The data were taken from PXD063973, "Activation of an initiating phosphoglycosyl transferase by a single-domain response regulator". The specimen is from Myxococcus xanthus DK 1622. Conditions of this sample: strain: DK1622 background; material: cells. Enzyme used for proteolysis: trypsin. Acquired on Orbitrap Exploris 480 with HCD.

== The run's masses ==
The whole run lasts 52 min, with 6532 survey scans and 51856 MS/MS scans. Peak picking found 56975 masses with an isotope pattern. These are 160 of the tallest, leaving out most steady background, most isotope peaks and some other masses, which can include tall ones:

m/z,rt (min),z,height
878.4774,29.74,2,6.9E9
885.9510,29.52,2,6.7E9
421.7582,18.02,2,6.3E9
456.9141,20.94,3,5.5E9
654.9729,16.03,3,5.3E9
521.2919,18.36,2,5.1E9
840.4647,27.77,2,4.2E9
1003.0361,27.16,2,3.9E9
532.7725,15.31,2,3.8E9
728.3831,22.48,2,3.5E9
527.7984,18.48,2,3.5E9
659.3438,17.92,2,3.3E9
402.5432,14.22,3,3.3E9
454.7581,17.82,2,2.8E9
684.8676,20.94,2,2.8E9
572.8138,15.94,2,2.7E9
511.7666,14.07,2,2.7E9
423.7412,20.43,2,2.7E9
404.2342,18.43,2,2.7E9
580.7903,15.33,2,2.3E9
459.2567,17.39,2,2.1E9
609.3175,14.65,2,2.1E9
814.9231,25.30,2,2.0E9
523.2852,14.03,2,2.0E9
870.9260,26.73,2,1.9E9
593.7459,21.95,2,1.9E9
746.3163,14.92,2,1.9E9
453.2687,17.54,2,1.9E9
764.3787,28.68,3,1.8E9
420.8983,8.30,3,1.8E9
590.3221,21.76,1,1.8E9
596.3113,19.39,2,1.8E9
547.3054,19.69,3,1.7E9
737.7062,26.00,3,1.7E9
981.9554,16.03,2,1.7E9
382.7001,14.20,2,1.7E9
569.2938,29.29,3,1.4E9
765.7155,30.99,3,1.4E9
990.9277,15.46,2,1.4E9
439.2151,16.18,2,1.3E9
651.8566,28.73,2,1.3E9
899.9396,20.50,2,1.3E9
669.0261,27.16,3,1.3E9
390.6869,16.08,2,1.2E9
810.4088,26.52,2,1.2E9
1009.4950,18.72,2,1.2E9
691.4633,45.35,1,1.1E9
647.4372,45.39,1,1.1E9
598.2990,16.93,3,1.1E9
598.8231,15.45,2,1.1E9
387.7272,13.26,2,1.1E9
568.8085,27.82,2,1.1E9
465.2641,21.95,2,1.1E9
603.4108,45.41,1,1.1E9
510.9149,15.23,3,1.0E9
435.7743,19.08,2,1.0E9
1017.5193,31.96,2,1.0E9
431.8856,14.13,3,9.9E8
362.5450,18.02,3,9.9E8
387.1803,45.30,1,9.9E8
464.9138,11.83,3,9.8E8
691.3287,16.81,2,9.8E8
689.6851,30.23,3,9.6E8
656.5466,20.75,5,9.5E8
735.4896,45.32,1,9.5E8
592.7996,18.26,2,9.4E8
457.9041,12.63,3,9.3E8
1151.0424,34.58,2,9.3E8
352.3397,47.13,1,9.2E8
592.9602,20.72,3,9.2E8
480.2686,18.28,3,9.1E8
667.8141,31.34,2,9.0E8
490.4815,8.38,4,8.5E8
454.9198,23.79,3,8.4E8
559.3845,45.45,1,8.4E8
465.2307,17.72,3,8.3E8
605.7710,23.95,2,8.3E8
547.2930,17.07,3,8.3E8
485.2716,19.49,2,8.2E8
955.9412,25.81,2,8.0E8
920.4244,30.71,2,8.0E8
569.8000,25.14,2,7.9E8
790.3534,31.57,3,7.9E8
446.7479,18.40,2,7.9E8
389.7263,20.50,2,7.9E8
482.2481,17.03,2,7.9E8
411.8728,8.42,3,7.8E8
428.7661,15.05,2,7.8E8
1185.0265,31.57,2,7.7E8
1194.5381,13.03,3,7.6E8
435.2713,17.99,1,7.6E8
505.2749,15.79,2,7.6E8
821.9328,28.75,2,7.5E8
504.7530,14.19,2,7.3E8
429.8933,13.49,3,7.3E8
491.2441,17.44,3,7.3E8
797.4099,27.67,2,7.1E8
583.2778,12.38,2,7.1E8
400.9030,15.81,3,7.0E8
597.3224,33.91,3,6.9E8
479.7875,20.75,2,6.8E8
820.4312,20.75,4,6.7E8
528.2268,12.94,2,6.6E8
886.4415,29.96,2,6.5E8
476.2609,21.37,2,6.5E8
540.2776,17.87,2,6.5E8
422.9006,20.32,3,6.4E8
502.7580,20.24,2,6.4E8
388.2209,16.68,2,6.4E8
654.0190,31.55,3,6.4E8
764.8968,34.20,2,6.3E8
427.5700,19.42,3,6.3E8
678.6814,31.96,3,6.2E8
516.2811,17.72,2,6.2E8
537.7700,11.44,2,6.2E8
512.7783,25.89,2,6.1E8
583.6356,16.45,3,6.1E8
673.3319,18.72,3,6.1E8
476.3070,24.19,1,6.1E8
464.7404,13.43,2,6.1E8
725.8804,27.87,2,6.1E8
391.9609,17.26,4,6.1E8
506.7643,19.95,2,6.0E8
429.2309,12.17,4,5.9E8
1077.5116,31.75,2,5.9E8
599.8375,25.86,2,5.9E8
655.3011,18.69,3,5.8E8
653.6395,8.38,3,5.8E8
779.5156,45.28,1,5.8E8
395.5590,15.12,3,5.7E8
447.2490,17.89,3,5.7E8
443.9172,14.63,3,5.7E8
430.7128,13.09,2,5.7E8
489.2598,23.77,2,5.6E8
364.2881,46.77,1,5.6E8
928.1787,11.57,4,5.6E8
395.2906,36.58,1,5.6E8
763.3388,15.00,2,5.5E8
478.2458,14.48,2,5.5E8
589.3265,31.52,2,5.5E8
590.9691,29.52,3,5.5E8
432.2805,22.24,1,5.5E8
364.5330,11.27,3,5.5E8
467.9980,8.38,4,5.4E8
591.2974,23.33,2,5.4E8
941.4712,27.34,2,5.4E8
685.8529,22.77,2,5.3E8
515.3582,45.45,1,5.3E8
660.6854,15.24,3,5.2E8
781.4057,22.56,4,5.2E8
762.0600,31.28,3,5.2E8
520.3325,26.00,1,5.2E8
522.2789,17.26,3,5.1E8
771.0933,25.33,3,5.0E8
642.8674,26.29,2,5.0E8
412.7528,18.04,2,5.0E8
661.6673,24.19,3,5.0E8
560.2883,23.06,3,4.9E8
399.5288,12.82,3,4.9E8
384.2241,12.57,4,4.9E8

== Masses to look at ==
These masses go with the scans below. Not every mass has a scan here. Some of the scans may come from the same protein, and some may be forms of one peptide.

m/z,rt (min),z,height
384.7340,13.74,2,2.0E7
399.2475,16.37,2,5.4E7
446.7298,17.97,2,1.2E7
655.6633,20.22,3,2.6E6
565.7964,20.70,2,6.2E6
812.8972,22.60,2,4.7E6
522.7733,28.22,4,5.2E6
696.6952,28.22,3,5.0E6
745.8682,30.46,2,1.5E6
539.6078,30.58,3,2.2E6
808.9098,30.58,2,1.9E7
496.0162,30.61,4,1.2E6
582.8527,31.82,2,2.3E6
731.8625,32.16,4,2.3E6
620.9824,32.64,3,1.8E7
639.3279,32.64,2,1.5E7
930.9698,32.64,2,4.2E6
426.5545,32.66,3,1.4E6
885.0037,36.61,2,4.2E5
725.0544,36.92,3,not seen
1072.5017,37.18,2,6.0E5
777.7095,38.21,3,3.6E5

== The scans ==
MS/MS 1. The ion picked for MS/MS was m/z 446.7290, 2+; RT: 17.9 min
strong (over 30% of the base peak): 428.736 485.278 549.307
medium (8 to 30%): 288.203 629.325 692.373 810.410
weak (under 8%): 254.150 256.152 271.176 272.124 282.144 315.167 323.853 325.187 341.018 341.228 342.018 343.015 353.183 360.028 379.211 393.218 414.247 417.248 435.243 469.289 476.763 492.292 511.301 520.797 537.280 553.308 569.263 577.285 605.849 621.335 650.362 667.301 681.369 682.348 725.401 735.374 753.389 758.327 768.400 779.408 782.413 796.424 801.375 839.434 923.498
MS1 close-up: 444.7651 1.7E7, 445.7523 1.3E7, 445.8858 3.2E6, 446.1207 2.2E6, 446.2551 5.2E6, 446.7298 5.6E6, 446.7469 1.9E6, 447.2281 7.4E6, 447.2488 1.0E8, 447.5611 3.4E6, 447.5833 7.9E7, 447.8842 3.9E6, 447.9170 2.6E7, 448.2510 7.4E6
What each peak is: y3 +GFR (379.21) | y4 +L (492.29) | y5 +E (621.34) | y6 +A (692.37) | b3 +AEA (272.12)
Putative IDs:
  AEAELGFR (prob. 0.65)
  AEAGEFLR (prob. 0.20)
More than one peptide fits the precursor and some of the fragments.
Source protein: NAD dependent epimerase/dehydratase family protein (MXAN_1527, Q1DC44), if the peptide is right

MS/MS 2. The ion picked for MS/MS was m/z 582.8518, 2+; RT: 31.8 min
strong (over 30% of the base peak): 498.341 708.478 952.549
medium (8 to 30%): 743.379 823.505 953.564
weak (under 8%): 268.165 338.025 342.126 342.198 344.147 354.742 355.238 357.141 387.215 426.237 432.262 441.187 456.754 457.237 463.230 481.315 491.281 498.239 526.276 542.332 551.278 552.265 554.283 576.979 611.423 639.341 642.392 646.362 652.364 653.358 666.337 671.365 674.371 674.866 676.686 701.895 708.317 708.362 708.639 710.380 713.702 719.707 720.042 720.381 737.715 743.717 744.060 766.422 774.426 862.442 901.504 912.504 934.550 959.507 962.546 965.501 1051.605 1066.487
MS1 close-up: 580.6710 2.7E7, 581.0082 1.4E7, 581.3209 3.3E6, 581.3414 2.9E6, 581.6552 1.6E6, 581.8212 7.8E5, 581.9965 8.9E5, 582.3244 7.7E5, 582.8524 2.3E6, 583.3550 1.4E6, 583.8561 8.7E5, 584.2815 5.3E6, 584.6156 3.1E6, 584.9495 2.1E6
What each peak is: y4 (498.34) | y5 +I (611.42) | y6 +P (708.48) | y6(2+) (354.74) | y7 +D (823.51) | y8 +E (952.55) | b5 (554.28) | y4-NH3 (481.32) | int(VED) (344.15)
Putative IDs:
  LVEDPIPLLR (prob. 0.99)
Source protein: Radical SAM domain protein (MXAN_5172, Q1D1Z8)

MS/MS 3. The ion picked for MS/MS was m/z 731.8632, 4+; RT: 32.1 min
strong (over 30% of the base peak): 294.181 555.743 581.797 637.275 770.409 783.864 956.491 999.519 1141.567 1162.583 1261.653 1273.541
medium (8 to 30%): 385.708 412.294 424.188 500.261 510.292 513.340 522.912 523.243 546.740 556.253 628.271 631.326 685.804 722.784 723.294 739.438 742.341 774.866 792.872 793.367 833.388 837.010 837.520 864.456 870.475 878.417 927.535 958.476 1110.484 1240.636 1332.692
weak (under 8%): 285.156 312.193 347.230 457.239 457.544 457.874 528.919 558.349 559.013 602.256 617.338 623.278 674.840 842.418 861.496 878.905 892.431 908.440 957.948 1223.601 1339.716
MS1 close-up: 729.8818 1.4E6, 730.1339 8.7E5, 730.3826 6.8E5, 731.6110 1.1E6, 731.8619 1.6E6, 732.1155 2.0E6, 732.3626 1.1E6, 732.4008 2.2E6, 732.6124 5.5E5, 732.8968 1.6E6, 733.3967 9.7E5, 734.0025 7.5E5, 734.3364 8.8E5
What each peak is: y3 +LSK (347.23) | y4 +Y (510.29) | y6 +PY (770.41) | y6(2+) (385.71) | y7 +W (956.49) | y9 +GQ (1141.57) | y10 +V (1240.64) | y11 +V (1339.72) | b10 (1110.48) | b10(2+) (555.74) | b11 +Y (1273.54) | b11(2+) (637.28) | b12(2+) +P (685.80) | b12(3+) (457.54) | b13(2+) +I (742.34) | b14(2+) +T (792.87) | b14(3+) (528.92) | y10-NH3 (1223.60) | b10-H2O(2+) (546.74) | b11-H2O(2+) (628.27) | b14-H2O(2+) (783.86) | b15-H2O(2+) (833.39) | int(VGQ) (285.16) | int(PIT-H2O) (294.18) | int(PIT) (312.19) | int(PYY) (424.19) | b12(3+) isotope (457.87) | b14(2+) isotope (793.37)
Putative IDs:
  EAHVRDESADYPITVVGQWPYYLSK at M+1 (prob. 0.99)
Source protein: NAD dependent epimerase/dehydratase family protein (MXAN_1527, Q1DC44)

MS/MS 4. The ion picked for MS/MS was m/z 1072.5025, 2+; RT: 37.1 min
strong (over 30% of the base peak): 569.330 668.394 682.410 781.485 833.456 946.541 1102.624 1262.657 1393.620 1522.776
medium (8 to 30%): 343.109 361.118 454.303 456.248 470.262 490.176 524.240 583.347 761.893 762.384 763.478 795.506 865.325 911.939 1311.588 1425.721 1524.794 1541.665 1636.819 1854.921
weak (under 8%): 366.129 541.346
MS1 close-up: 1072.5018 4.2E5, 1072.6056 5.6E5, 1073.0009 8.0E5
What each peak is: y7 (833.46) | y8 +L (946.54) | y10 +GV (1102.62) | y11 +C(+57.02) (1262.66) | y12 +Y (1425.72) | y13 +P (1522.78) | y13(2+) (761.89) | y14 +N (1636.82) | y16 +AF (1854.92) | b3 +EC(+57.02)A (361.12) | b3-H2O (343.11) | b4-H2O (490.18) | b7-NH3 (865.33)
Putative IDs:
  EC(+57.02)AFNPYC(+57.02)GVLPVLDYAR (prob. 0.99)
Source protein: Radical SAM domain protein (MXAN_5172, Q1D1Z8)

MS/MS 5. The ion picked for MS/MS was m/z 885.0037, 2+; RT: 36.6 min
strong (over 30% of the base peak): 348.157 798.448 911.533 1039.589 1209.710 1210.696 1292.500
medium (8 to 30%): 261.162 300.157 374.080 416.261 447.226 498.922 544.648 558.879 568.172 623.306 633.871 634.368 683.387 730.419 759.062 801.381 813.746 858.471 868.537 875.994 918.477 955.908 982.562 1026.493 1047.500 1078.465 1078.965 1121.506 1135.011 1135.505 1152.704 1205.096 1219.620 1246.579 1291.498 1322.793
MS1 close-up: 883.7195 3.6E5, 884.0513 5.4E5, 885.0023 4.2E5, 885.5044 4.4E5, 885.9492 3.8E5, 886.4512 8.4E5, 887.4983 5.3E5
What each peak is: y3 +IQR (416.26) | y7 (798.45) | y8 +L (911.53) | y9 +A (982.56) | y10 +G (1039.59) | y12 +GL (1209.71) | y13 +L (1322.79) | b3 +FAE (348.16) | b4 +V (447.23) | b7 +LGL (730.42) | b9 +GA (858.47) | y6-H2O (683.39) | precursor-H2O(2+) (875.99) | int(AEV) (300.16)
Putative IDs:
  FAEVLGLGALPAVDIQR (prob. 0.99)
Source protein: RNA polymerase sigma-70 factor (MXAN_4535, Q1D3S0)

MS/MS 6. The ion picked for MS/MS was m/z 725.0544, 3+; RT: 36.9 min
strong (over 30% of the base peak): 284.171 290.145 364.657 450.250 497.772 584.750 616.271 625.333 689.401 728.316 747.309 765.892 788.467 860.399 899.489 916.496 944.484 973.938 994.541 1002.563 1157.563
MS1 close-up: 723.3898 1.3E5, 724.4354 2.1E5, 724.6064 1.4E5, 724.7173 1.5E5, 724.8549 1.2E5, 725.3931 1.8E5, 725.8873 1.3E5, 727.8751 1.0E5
What each peak is: y2 +DR (290.15) | y6 (616.27) | y7 +M (747.31) | y8 +L (860.40) | y11 +PSL (1157.56) | b6 (689.40) | b7 +V (788.47)
Putative IDs:
  HEIPLVVLNPSLLMGPGDDR at M+1 (prob. 0.90)
Source protein: NAD dependent epimerase/dehydratase family protein (MXAN_1527, Q1DC44)

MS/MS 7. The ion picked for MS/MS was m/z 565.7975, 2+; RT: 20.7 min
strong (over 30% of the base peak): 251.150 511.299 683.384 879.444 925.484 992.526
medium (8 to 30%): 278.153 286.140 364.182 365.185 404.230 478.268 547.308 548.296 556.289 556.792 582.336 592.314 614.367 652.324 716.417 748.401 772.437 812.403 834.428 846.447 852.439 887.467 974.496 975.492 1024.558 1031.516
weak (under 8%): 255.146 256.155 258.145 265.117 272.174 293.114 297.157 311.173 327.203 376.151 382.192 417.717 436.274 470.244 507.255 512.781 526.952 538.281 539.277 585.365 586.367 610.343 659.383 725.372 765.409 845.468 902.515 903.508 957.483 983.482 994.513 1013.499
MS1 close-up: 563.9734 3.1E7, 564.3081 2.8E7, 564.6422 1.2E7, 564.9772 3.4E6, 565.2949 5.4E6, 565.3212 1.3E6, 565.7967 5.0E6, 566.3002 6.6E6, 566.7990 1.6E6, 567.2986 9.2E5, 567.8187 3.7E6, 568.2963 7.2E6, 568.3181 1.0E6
What each peak is: y2 +MK (278.15) | y3 +S (365.19) | y4 +L (478.27) | y5 +N (592.31) | y7 +GV (748.40) | y8 +M (879.44) | y9 +L (992.53) | b2 +HL (251.15) | b3 +M (382.19) | b5 +GV (538.28) | b6 +N (652.32) | b7 +L (765.41) | b8 +S (852.44) | b9 +M (983.48) | y9-NH3 (975.49) | b3-H2O (364.18) | b8-H2O (834.43) | b8-H2O(2+) (417.72) | precursor-H2O(2+) (556.29) | int(VNL) (327.20) | precursor-H2O(2+) isotope (556.79)
Putative IDs:
  HLMGVNLSMK at M+1 (prob. 0.99)
Source protein: NAD dependent epimerase/dehydratase family protein (MXAN_1527, Q1DC44)

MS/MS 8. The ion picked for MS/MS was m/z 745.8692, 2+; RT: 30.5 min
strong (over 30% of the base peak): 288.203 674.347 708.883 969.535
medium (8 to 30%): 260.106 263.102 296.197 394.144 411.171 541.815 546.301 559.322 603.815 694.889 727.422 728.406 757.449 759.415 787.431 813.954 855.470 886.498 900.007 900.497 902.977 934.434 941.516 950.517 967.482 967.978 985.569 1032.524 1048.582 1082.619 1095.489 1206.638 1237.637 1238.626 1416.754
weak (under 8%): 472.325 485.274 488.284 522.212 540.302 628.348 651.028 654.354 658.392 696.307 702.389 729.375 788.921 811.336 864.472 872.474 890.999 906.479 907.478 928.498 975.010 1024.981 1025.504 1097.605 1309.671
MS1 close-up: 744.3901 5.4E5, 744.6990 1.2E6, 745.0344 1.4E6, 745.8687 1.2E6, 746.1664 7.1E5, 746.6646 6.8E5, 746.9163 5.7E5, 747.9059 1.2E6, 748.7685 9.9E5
What each peak is: y2 +IR (288.20) | y4 +AI (472.33) | y6 +AD (658.39) | y7 +V (757.45) | y8 +D (872.47) | y9 +P (969.54) | y9(2+) (485.27) | y10 +Q (1097.61) | b2 +FD (263.10) | b3 +M (394.14) | y8-NH3 (855.47) | y10-H2O(2+) (540.30)
Putative IDs:
  FDMQPDVADAIIR (prob. 0.99)
Source protein: Radical SAM domain protein (MXAN_5172, Q1D1Z8)
Likely also present: GLAVTRPDGTTHPIPITATPVVLDAAEIR, charge 4, m/z 746.17; its peaks: y4 (488.28) | y5 (559.32) | y6 (674.35) | y7 (787.43) | y8 (886.50) | y9 (985.57) | y10 (1082.62) | b14 (1416.75)

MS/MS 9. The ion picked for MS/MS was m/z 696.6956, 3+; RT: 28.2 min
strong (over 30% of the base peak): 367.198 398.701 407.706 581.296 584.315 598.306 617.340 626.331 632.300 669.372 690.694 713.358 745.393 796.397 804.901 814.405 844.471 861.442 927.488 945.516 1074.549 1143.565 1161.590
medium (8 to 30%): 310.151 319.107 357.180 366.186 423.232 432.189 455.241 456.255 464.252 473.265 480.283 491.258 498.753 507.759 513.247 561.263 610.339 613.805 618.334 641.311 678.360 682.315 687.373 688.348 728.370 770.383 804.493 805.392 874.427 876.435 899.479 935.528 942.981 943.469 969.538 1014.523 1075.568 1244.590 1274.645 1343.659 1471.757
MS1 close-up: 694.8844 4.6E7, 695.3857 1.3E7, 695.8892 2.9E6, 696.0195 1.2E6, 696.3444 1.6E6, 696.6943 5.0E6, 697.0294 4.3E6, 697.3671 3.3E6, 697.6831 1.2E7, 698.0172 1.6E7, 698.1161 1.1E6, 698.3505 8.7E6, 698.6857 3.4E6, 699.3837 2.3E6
What each peak is: y3 +YGK (367.20) | y4 +I (480.28) | y5 +H (617.34) | y6 +Q (745.39) | y7 +V (844.47) | y8 +T (945.52) | y8(2+) (473.27) | y9 +E (1074.55) | y10 +S (1161.59) | y10(2+) (581.30) | b4 (456.26) | b5 +Q (584.32) | b6 +E (713.36) | b6(2+) (357.18) | b7 +T (814.41) | b7(2+) (407.71) | b8 +L (927.49) | b8(2+) (464.25) | b9 +S (1014.52) | b9(2+) (507.76) | b10 +E (1143.57) | b13 +TVQ (1471.76) | b14(2+) +H (804.90) | b15(2+) +I (861.44) | b16(2+) +Y (942.98) | y6-NH3 (728.37) | b7-H2O (796.40) | b7-H2O(2+) (398.70) | b8-H2O(2+) (455.24) | b9-H2O(2+) (498.75) | b11-H2O(2+) (613.81) | precursor-H2O(3+) (690.69)
Putative IDs:
  ARDIQETLSETVQHIYGK (prob. 0.99)
Source protein: NAD dependent epimerase/dehydratase family protein (MXAN_1527, Q1DC44)

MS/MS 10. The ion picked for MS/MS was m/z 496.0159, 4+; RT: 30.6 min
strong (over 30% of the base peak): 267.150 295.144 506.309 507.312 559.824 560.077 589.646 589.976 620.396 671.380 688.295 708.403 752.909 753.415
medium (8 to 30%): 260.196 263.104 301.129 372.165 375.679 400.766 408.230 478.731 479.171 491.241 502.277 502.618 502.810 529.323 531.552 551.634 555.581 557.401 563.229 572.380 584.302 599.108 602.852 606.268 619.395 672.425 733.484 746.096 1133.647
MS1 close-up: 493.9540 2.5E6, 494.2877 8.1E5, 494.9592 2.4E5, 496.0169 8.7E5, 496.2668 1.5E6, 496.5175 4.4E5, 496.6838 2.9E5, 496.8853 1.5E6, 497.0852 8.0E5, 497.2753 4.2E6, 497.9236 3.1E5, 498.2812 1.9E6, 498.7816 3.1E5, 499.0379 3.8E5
What each peak is: y2 +LK (260.20) | y5 +LAI (557.40) | y6 +D (672.43) | y7(2+) +K (400.77) | y9(2+) +GF (502.81) | y10 +E (1133.65) | y11(2+) +A (602.85) | y12(2+) +H (671.38) | y13(2+) +Y (752.91) | y13(3+) (502.28) | y15(3+) +DF (589.65) | int(YHA) (372.17) | y15(3+) isotope (589.98) | y13(2+) isotope (753.42)
Putative IDs:
  TIDFYHAEGFKDLAILK (prob. 0.99)
Source protein: Radical SAM domain protein (MXAN_5172, Q1D1Z8)

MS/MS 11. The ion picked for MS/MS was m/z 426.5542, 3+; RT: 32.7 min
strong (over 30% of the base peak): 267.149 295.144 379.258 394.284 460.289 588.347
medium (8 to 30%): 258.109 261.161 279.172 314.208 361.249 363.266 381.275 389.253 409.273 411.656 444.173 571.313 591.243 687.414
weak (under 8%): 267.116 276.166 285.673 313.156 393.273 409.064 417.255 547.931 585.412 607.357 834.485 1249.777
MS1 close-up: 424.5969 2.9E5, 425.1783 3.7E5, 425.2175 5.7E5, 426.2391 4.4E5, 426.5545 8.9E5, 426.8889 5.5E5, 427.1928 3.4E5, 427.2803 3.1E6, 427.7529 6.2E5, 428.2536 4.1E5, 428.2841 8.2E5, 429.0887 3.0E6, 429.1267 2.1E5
What each peak is: y2 +TR (276.17) | y3 +L (389.25) | y4 +A (460.29) | y5 +Q (588.35) | y6 +V (687.41) | y7 +F (834.49) | b3 +DAA (258.11) | b5 +DA (444.17) | b6 +F (591.24) | y5-H2O(2+) (285.67)
Putative IDs:
  DAADAFVQALTR (prob. 0.99)
Source protein: NAD dependent epimerase/dehydratase family protein (MXAN_1527, Q1DC44)

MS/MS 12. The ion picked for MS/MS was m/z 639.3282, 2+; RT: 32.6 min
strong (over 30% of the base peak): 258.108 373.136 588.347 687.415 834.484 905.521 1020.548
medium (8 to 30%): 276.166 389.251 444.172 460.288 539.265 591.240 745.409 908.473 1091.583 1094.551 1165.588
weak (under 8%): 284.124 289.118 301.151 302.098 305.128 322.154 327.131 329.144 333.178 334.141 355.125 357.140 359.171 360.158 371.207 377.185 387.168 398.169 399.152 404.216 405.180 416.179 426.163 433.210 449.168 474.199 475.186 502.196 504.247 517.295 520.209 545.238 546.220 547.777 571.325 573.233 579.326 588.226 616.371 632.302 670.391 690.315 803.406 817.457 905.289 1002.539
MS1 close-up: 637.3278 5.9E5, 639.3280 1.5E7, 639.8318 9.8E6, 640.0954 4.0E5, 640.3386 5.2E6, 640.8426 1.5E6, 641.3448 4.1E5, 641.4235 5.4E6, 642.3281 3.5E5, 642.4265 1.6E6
Same neutral mass as scan 11, in a different charge state and at about the same time. Shared peaks include scan 11's b5, b6, y2, y3, y4, y5, y6 and y7.
What each peak is: y2 +TR (276.17) | y3 +L (389.25) | y4 +A (460.29) | y5 +Q (588.35) | y6 +V (687.42) | y7 +F (834.48) | y8 +A (905.52) | y9 +D (1020.55) | y10 +A (1091.58) | b3 +DAA (258.11) | b4 +D (373.14) | b5 +A (444.17) | b6 +F (591.24) | b7 +V (690.32) | y5-NH3 (571.33) | y6-NH3 (670.39) | y7-NH3 (817.46) | y9-H2O (1002.54) | b4-H2O (355.13) | b5-H2O (426.16) | b6-H2O (573.23) | a5 (416.18) | int(AADA) (329.14) | int(DAF) (334.14) | int(ADAF) (405.18) | int(DAFV) (433.21)
Putative IDs:
  DAADAFVQALTR (prob. 0.99)
Source protein: NAD dependent epimerase/dehydratase family protein (MXAN_1527, Q1DC44)
Likely also present: IAWYEVLAGEK, charge 2, m/z 639.84; its peaks: y3 (333.18) | b3 (371.21) | y4 (404.22) | y5 (517.30) | y6 (616.37) | y7 (745.41) | y8 (908.47) | y9 (1094.55) | y10 (1165.59)

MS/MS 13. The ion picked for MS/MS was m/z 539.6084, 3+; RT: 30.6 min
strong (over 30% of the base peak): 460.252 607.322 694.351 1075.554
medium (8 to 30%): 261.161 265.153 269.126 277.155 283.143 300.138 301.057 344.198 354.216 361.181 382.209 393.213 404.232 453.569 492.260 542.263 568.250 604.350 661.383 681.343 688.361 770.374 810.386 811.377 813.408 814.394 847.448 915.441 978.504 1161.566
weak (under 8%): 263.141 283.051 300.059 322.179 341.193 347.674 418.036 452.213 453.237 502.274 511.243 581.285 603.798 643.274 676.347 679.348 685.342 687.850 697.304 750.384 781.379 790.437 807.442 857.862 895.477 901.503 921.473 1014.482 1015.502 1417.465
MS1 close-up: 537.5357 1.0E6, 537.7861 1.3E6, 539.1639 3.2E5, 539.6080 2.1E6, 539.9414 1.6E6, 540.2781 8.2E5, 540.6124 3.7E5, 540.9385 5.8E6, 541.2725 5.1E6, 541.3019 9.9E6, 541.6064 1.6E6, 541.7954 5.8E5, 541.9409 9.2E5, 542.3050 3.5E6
What each peak is: y3 +DAR (361.18) | y4 +V (460.25) | y5 +F (607.32) | y6 +S (694.35) | y6(2+) (347.67) | y7 +I (807.44) | y9 +GG (921.47) | y10 +G (978.50) | y11 +P (1075.55) | y12(2+) +M (603.80) | y14(2+) +PA (687.85) | b5 (542.26) | b9 (810.39) | y6-H2O (676.35) | y8-NH3 (847.45) | b3-H2O (322.18) | b4-H2O (393.21) | int(PGGG) (269.13) | int(PAM) (300.14) | int(PGGGI) (382.21)
Putative IDs:
  EIPAMPGGGISFVDAR (prob. 0.50)
  ELPAMPGGGISFVDAR (prob. 0.50)
I/L variants: identical fragment masses.
Source protein: NAD dependent epimerase/dehydratase family protein (MXAN_1527, Q1DC44)
Likely also present: FIPVFVTENMVGHK, charge 3, m/z 539.95; its peaks: b2 (261.16) | y3 (341.19) | b5 (604.35) | y6 (685.34) | y8 (915.44) | y10 (1161.57)

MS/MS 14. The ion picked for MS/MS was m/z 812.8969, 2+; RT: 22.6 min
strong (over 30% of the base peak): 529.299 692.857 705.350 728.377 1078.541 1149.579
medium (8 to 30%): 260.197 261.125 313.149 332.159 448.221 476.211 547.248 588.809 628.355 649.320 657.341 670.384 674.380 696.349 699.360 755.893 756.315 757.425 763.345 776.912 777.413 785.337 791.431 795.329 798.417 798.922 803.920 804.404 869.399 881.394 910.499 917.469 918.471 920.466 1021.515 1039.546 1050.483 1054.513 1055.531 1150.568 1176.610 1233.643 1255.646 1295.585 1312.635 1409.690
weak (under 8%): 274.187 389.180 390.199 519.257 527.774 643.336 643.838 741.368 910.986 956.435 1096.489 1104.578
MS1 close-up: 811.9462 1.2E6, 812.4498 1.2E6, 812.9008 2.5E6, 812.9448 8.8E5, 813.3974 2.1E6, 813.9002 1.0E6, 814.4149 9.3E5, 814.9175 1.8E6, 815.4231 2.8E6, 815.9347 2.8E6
What each peak is: y2 +LK (260.20) | y5 +PGD (529.30) | y6 +V (628.36) | y7 +Y (791.43) | y8 +E (920.47) | y9 +T (1021.52) | y10 +G (1078.54) | y11 +A (1149.58) | y12 +Y (1312.64) | y13 +P (1409.69) | y13(2+) (705.35) | b4 (313.15) | b5 +Y (476.21) | b6 +A (547.25) | b11 (1096.49) | y13-H2O(2+) (696.35) | a5 (448.22) | a6 (519.26) | int(APY) (332.16) | int(GAPY) (389.18)
Putative IDs:
  SGAPYAGTEYVPGDLK (prob. 0.99)
Source protein: NAD dependent epimerase/dehydratase family protein (MXAN_1527, Q1DC44)

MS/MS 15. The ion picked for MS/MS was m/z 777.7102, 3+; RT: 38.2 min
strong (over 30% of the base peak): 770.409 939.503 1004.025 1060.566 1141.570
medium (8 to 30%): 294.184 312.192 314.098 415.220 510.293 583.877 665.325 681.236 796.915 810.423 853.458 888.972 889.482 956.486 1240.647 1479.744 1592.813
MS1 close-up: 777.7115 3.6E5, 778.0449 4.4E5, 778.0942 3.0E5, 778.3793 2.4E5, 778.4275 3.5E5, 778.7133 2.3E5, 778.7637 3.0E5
What each peak is: y4 (510.29) | y6 +PY (770.41) | y7 +W (956.49) | y9 +GQ (1141.57) | y10 +V (1240.65) | b6 (681.24) | b3-H2O (314.10) | int(PIT-H2O) (294.18) | int(PIT) (312.19)
Putative IDs:
  DESADYPITVVGQWPYYLSK (prob. 0.90)
Source protein: NAD dependent epimerase/dehydratase family protein (MXAN_1527, Q1DC44)

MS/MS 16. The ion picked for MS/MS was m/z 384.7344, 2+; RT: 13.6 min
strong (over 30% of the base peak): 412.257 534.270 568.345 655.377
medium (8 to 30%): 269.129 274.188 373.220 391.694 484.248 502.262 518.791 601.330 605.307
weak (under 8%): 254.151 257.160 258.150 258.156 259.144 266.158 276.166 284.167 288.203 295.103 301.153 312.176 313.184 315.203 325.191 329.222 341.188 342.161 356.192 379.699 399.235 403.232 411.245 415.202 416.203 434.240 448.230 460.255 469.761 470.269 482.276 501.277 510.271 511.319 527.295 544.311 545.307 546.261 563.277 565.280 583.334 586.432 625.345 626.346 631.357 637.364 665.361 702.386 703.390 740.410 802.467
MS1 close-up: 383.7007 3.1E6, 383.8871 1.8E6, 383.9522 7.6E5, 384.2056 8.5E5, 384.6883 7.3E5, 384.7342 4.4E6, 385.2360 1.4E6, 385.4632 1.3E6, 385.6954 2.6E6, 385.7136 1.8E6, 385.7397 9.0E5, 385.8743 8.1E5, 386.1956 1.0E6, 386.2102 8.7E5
What each peak is: y3 +APK (315.20) | y4 +P (412.26) | y5 +V (511.32) | y6 +G (568.35) | y7 +S (655.38) | y6-NH3(2+) (276.17) | y7-H2O (637.36) | int(GVP) (254.15)
Putative IDs:
  LSGVPAPK (prob. 0.99)
Source protein: NAD dependent epimerase/dehydratase family protein (MXAN_1527, Q1DC44)

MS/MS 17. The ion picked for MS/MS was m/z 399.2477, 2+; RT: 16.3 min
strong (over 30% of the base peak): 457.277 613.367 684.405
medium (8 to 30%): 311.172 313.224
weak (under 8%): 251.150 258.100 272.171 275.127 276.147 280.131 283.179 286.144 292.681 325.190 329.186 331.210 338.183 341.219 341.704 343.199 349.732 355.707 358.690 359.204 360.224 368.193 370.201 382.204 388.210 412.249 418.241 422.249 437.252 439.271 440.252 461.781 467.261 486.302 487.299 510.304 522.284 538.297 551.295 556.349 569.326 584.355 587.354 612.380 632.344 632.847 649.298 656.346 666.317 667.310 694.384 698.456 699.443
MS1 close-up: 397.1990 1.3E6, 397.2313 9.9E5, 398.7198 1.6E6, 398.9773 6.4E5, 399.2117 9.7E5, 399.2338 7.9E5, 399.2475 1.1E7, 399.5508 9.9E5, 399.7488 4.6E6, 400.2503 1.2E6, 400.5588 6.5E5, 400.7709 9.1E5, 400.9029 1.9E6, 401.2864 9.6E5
What each peak is: none made
Putative IDs: unknown

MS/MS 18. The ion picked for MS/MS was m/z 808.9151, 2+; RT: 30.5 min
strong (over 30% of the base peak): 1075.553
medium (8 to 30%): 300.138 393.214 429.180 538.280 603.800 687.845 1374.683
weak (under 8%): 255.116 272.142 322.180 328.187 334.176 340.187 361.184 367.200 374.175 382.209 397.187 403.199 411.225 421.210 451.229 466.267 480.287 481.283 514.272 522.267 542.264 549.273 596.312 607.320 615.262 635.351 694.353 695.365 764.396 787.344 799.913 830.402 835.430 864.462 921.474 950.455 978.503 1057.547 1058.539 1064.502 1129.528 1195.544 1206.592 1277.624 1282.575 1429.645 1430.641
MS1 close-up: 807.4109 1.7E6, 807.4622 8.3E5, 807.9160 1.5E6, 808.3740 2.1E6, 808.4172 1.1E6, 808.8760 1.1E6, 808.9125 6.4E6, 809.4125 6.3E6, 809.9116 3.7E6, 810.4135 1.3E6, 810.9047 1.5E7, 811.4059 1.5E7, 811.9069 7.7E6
What each peak is: y3 +DAR (361.18) | y5 +FV (607.32) | y6 +S (694.35) | y8 +GI (864.46) | y9 +G (921.47) | y10 +G (978.50) | y11 +P (1075.55) | y11(2+) (538.28) | y12 +M (1206.59) | y12(2+) (603.80) | y13 +A (1277.62) | y14 +P (1374.68) | y14(2+) (687.85) | b3 +EIP (340.19) | b4 +A (411.23) | b5 +M (542.26) | y11-H2O (1057.55) | b3-H2O (322.18) | b4-H2O (393.21) | a5 (514.27) | int(PAM) (300.14) | int(PGGGI) (382.21)
Putative IDs:
  EIPAMPGGGISFVDAR (prob. 0.45)
  ELPAMPGGGISFVDAR (prob. 0.45)
I/L variants: identical fragment masses.
Source protein: NAD dependent epimerase/dehydratase family protein (MXAN_1527, Q1DC44)
Likely also present: SVFSMNDAEIAEFR, charge 2, m/z 808.37; its peaks: b3 (334.18) | b4 (421.21) | y3 (451.23) | y4 (522.27) | y5 (635.35) | y6 (764.40) | y7 (835.43) | y8 (950.46) | y9 (1064.50) | y10 (1195.54) | y11 (1282.58) | y12 (1429.65)

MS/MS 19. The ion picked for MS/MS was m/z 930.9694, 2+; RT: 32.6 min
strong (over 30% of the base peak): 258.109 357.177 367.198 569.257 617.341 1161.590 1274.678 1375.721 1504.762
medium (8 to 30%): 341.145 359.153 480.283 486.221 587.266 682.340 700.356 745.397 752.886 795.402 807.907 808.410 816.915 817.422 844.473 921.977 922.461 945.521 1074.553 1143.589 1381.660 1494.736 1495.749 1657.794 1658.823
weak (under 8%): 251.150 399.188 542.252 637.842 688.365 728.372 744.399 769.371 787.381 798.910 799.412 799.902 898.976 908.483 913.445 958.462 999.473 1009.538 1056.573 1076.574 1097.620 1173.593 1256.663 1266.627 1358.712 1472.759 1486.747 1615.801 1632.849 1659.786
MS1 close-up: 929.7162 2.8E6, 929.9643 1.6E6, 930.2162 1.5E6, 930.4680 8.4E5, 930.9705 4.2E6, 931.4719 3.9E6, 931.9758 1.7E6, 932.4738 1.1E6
Against scan 9, the neutral mass is about 227.14 Da lighter. The peaks in common include that scan's y3, y4, y5, y6, y7, y8, y9 and y10. Moved by the same mass: that scan's b5 to 357.18 (b3 here), b6 to 486.22 (b4 here), b7 to 587.27 (b5 here), b8 to 700.36 (b6 here), b9 to 787.38 (b7 here).
What each peak is: y3 +YGK (367.20) | y4 +I (480.28) | y5 +H (617.34) | y6 +Q (745.40) | y7 +V (844.47) | y8 +T (945.52) | y9 +E (1074.55) | y10 +S (1161.59) | y11 +L (1274.68) | y11(2+) (637.84) | y12 +T (1375.72) | y12(2+) (688.37) | y13 +E (1504.76) | y13(2+) (752.89) | y14(2+) +Q (816.92) | b3 +DIQ (357.18) | b4 +E (486.22) | b5 +T (587.27) | b6 +L (700.36) | b7 +S (787.38) | b12 (1381.66) | b13 +I (1494.74) | b14 +Y (1657.79) | y6-NH3 (728.37) | y10-H2O (1143.59) | y11-H2O (1256.66) | y12-NH3 (1358.71) | y13-H2O (1486.75) | y14-NH3 (1615.80) | y14-H2O(2+) (807.91) | y14-NH3(2+) (808.41) | b5-H2O (569.26) | b6-H2O (682.34) | b7-H2O (769.37) | b9-H2O (999.47) | precursor-H2O(2+) (921.98) | precursor-NH3(2+) (922.46) | int(HI) (251.15) | int(QE) (258.11) | y14(2+) isotope (817.42) | b13 isotope (1495.75)
Putative IDs:
  DIQETLSETVQHIYGK (prob. 0.99)
Source protein: NAD dependent epimerase/dehydratase family protein (MXAN_1527, Q1DC44)

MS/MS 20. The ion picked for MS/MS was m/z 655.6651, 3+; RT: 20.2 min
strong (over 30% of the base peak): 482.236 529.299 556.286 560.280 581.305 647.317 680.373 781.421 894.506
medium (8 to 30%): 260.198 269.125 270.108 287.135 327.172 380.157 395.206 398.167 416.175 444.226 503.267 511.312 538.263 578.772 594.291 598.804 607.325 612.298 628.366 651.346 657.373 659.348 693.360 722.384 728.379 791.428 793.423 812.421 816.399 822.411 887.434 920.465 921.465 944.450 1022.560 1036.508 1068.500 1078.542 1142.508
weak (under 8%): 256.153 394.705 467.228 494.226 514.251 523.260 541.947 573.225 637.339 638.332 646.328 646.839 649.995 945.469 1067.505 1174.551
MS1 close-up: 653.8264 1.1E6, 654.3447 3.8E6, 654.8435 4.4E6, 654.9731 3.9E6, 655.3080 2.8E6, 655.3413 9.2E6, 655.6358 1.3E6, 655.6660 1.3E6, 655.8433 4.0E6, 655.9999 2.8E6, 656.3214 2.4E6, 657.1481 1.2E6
Relative to scan 14, this peptide measures about 340.19 Da heavier. The peaks in common include that scan's y2, y5, y6, y7, y8 and y10. Moved by the same mass: that scan's b5 to 816.40 (b8 here), b6 to 887.43 (b9 here).
What each peak is: y2 +LK (260.20) | y5 +PGD (529.30) | y6 +V (628.37) | y7 +Y (791.43) | y8 +E (920.47) | y10 +GT (1078.54) | b6 (556.29) | b7(2+) +P (327.17) | b8 +Y (816.40) | b9 +A (887.43) | b9(2+) (444.23) | b10 +G (944.45) | b11(2+) +T (523.26) | b12 +E (1174.55) | b5-H2O (467.23) | b6-H2O (538.26) | b11-H2O(2+) (514.25) | b12-H2O(2+) (578.77) | precursor-NH3(3+) (650.00) | int(PGD) (270.11) | y8 isotope (921.47)
Putative IDs:
  SRPSGAPYAGTEYVPGDLK (prob. 0.99)
Source protein: NAD dependent epimerase/dehydratase family protein (MXAN_1527, Q1DC44)
Likely also present: EGTQLTVVSYGR, charge 2, m/z 655.34; its peaks: y3 (395.21) | b4 (416.18) | y4 (482.24) | y5 (581.31) | y6 (680.37) | y7 (781.42) | y8 (894.51) | y9 (1022.56)

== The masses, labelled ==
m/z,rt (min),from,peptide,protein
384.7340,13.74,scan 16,LSGVPAPK,NAD dependent epimerase/dehydratase family protein (Q1DC44)
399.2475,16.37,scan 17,unknown,-
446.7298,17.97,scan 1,AEAELGFR (uncertain),"NAD dependent epimerase/dehydratase family protein (Q1DC44), if the peptide is right"
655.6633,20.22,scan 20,SRPSGAPYAGTEYVPGDLK,NAD dependent epimerase/dehydratase family protein (Q1DC44)
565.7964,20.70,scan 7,HLMGVNLSMK at M+1,NAD dependent epimerase/dehydratase family protein (Q1DC44)
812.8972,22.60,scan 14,SGAPYAGTEYVPGDLK,NAD dependent epimerase/dehydratase family protein (Q1DC44)
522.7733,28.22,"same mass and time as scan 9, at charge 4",ARDIQETLSETVQHIYGK,NAD dependent epimerase/dehydratase family protein (Q1DC44)
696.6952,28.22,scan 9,ARDIQETLSETVQHIYGK,NAD dependent epimerase/dehydratase family protein (Q1DC44)
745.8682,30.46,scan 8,FDMQPDVADAIIR,Radical SAM domain protein (Q1D1Z8)
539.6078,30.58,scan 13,EIPAMPGGGISFVDAR (I or L uncertain),NAD dependent epimerase/dehydratase family protein (Q1DC44)
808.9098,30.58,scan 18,EIPAMPGGGISFVDAR (I or L uncertain),NAD dependent epimerase/dehydratase family protein (Q1DC44)
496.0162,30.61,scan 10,TIDFYHAEGFKDLAILK,Radical SAM domain protein (Q1D1Z8)
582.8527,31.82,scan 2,LVEDPIPLLR,Radical SAM domain protein (Q1D1Z8)
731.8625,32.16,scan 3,EAHVRDESADYPITVVGQWPYYLSK at M+1,NAD dependent epimerase/dehydratase family protein (Q1DC44)
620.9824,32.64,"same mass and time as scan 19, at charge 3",DIQETLSETVQHIYGK,NAD dependent epimerase/dehydratase family protein (Q1DC44)
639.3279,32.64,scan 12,DAADAFVQALTR,NAD dependent epimerase/dehydratase family protein (Q1DC44)
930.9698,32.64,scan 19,DIQETLSETVQHIYGK,NAD dependent epimerase/dehydratase family protein (Q1DC44)
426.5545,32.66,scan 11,DAADAFVQALTR,NAD dependent epimerase/dehydratase family protein (Q1DC44)
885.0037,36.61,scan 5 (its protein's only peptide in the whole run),FAEVLGLGALPAVDIQR,RNA polymerase sigma-70 factor (Q1D3S0) (rests on one peptide)
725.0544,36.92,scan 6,HEIPLVVLNPSLLMGPGDDR at M+1,NAD dependent epimerase/dehydratase family protein (Q1DC44)
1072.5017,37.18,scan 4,EC(+57.02)AFNPYC(+57.02)GVLPVLDYAR,Radical SAM domain protein (Q1D1Z8)
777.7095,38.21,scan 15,DESADYPITVVGQWPYYLSK,NAD dependent epimerase/dehydratase family protein (Q1DC44)

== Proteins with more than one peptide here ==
- Scans 2, 4, 8 and 10: 4 peptides of Radical SAM domain protein (MXAN_5172, Q1D1Z8). These scans cover residues 122-134, 265-281, 413-430 and 458-467 of its 501 residues.
- Scans 3, 6, 7, 9, 11, 12, 13, 14, 15, 16, 18, 19 and 20: 11 peptides of NAD dependent epimerase/dehydratase family protein (MXAN_1527, Q1DC44). These scans cover residues 33-51, 120-144, 158-177, 191-218, 225-234, 243-250 and 305-322 of its 342 residues. Scan 1 may belong here too.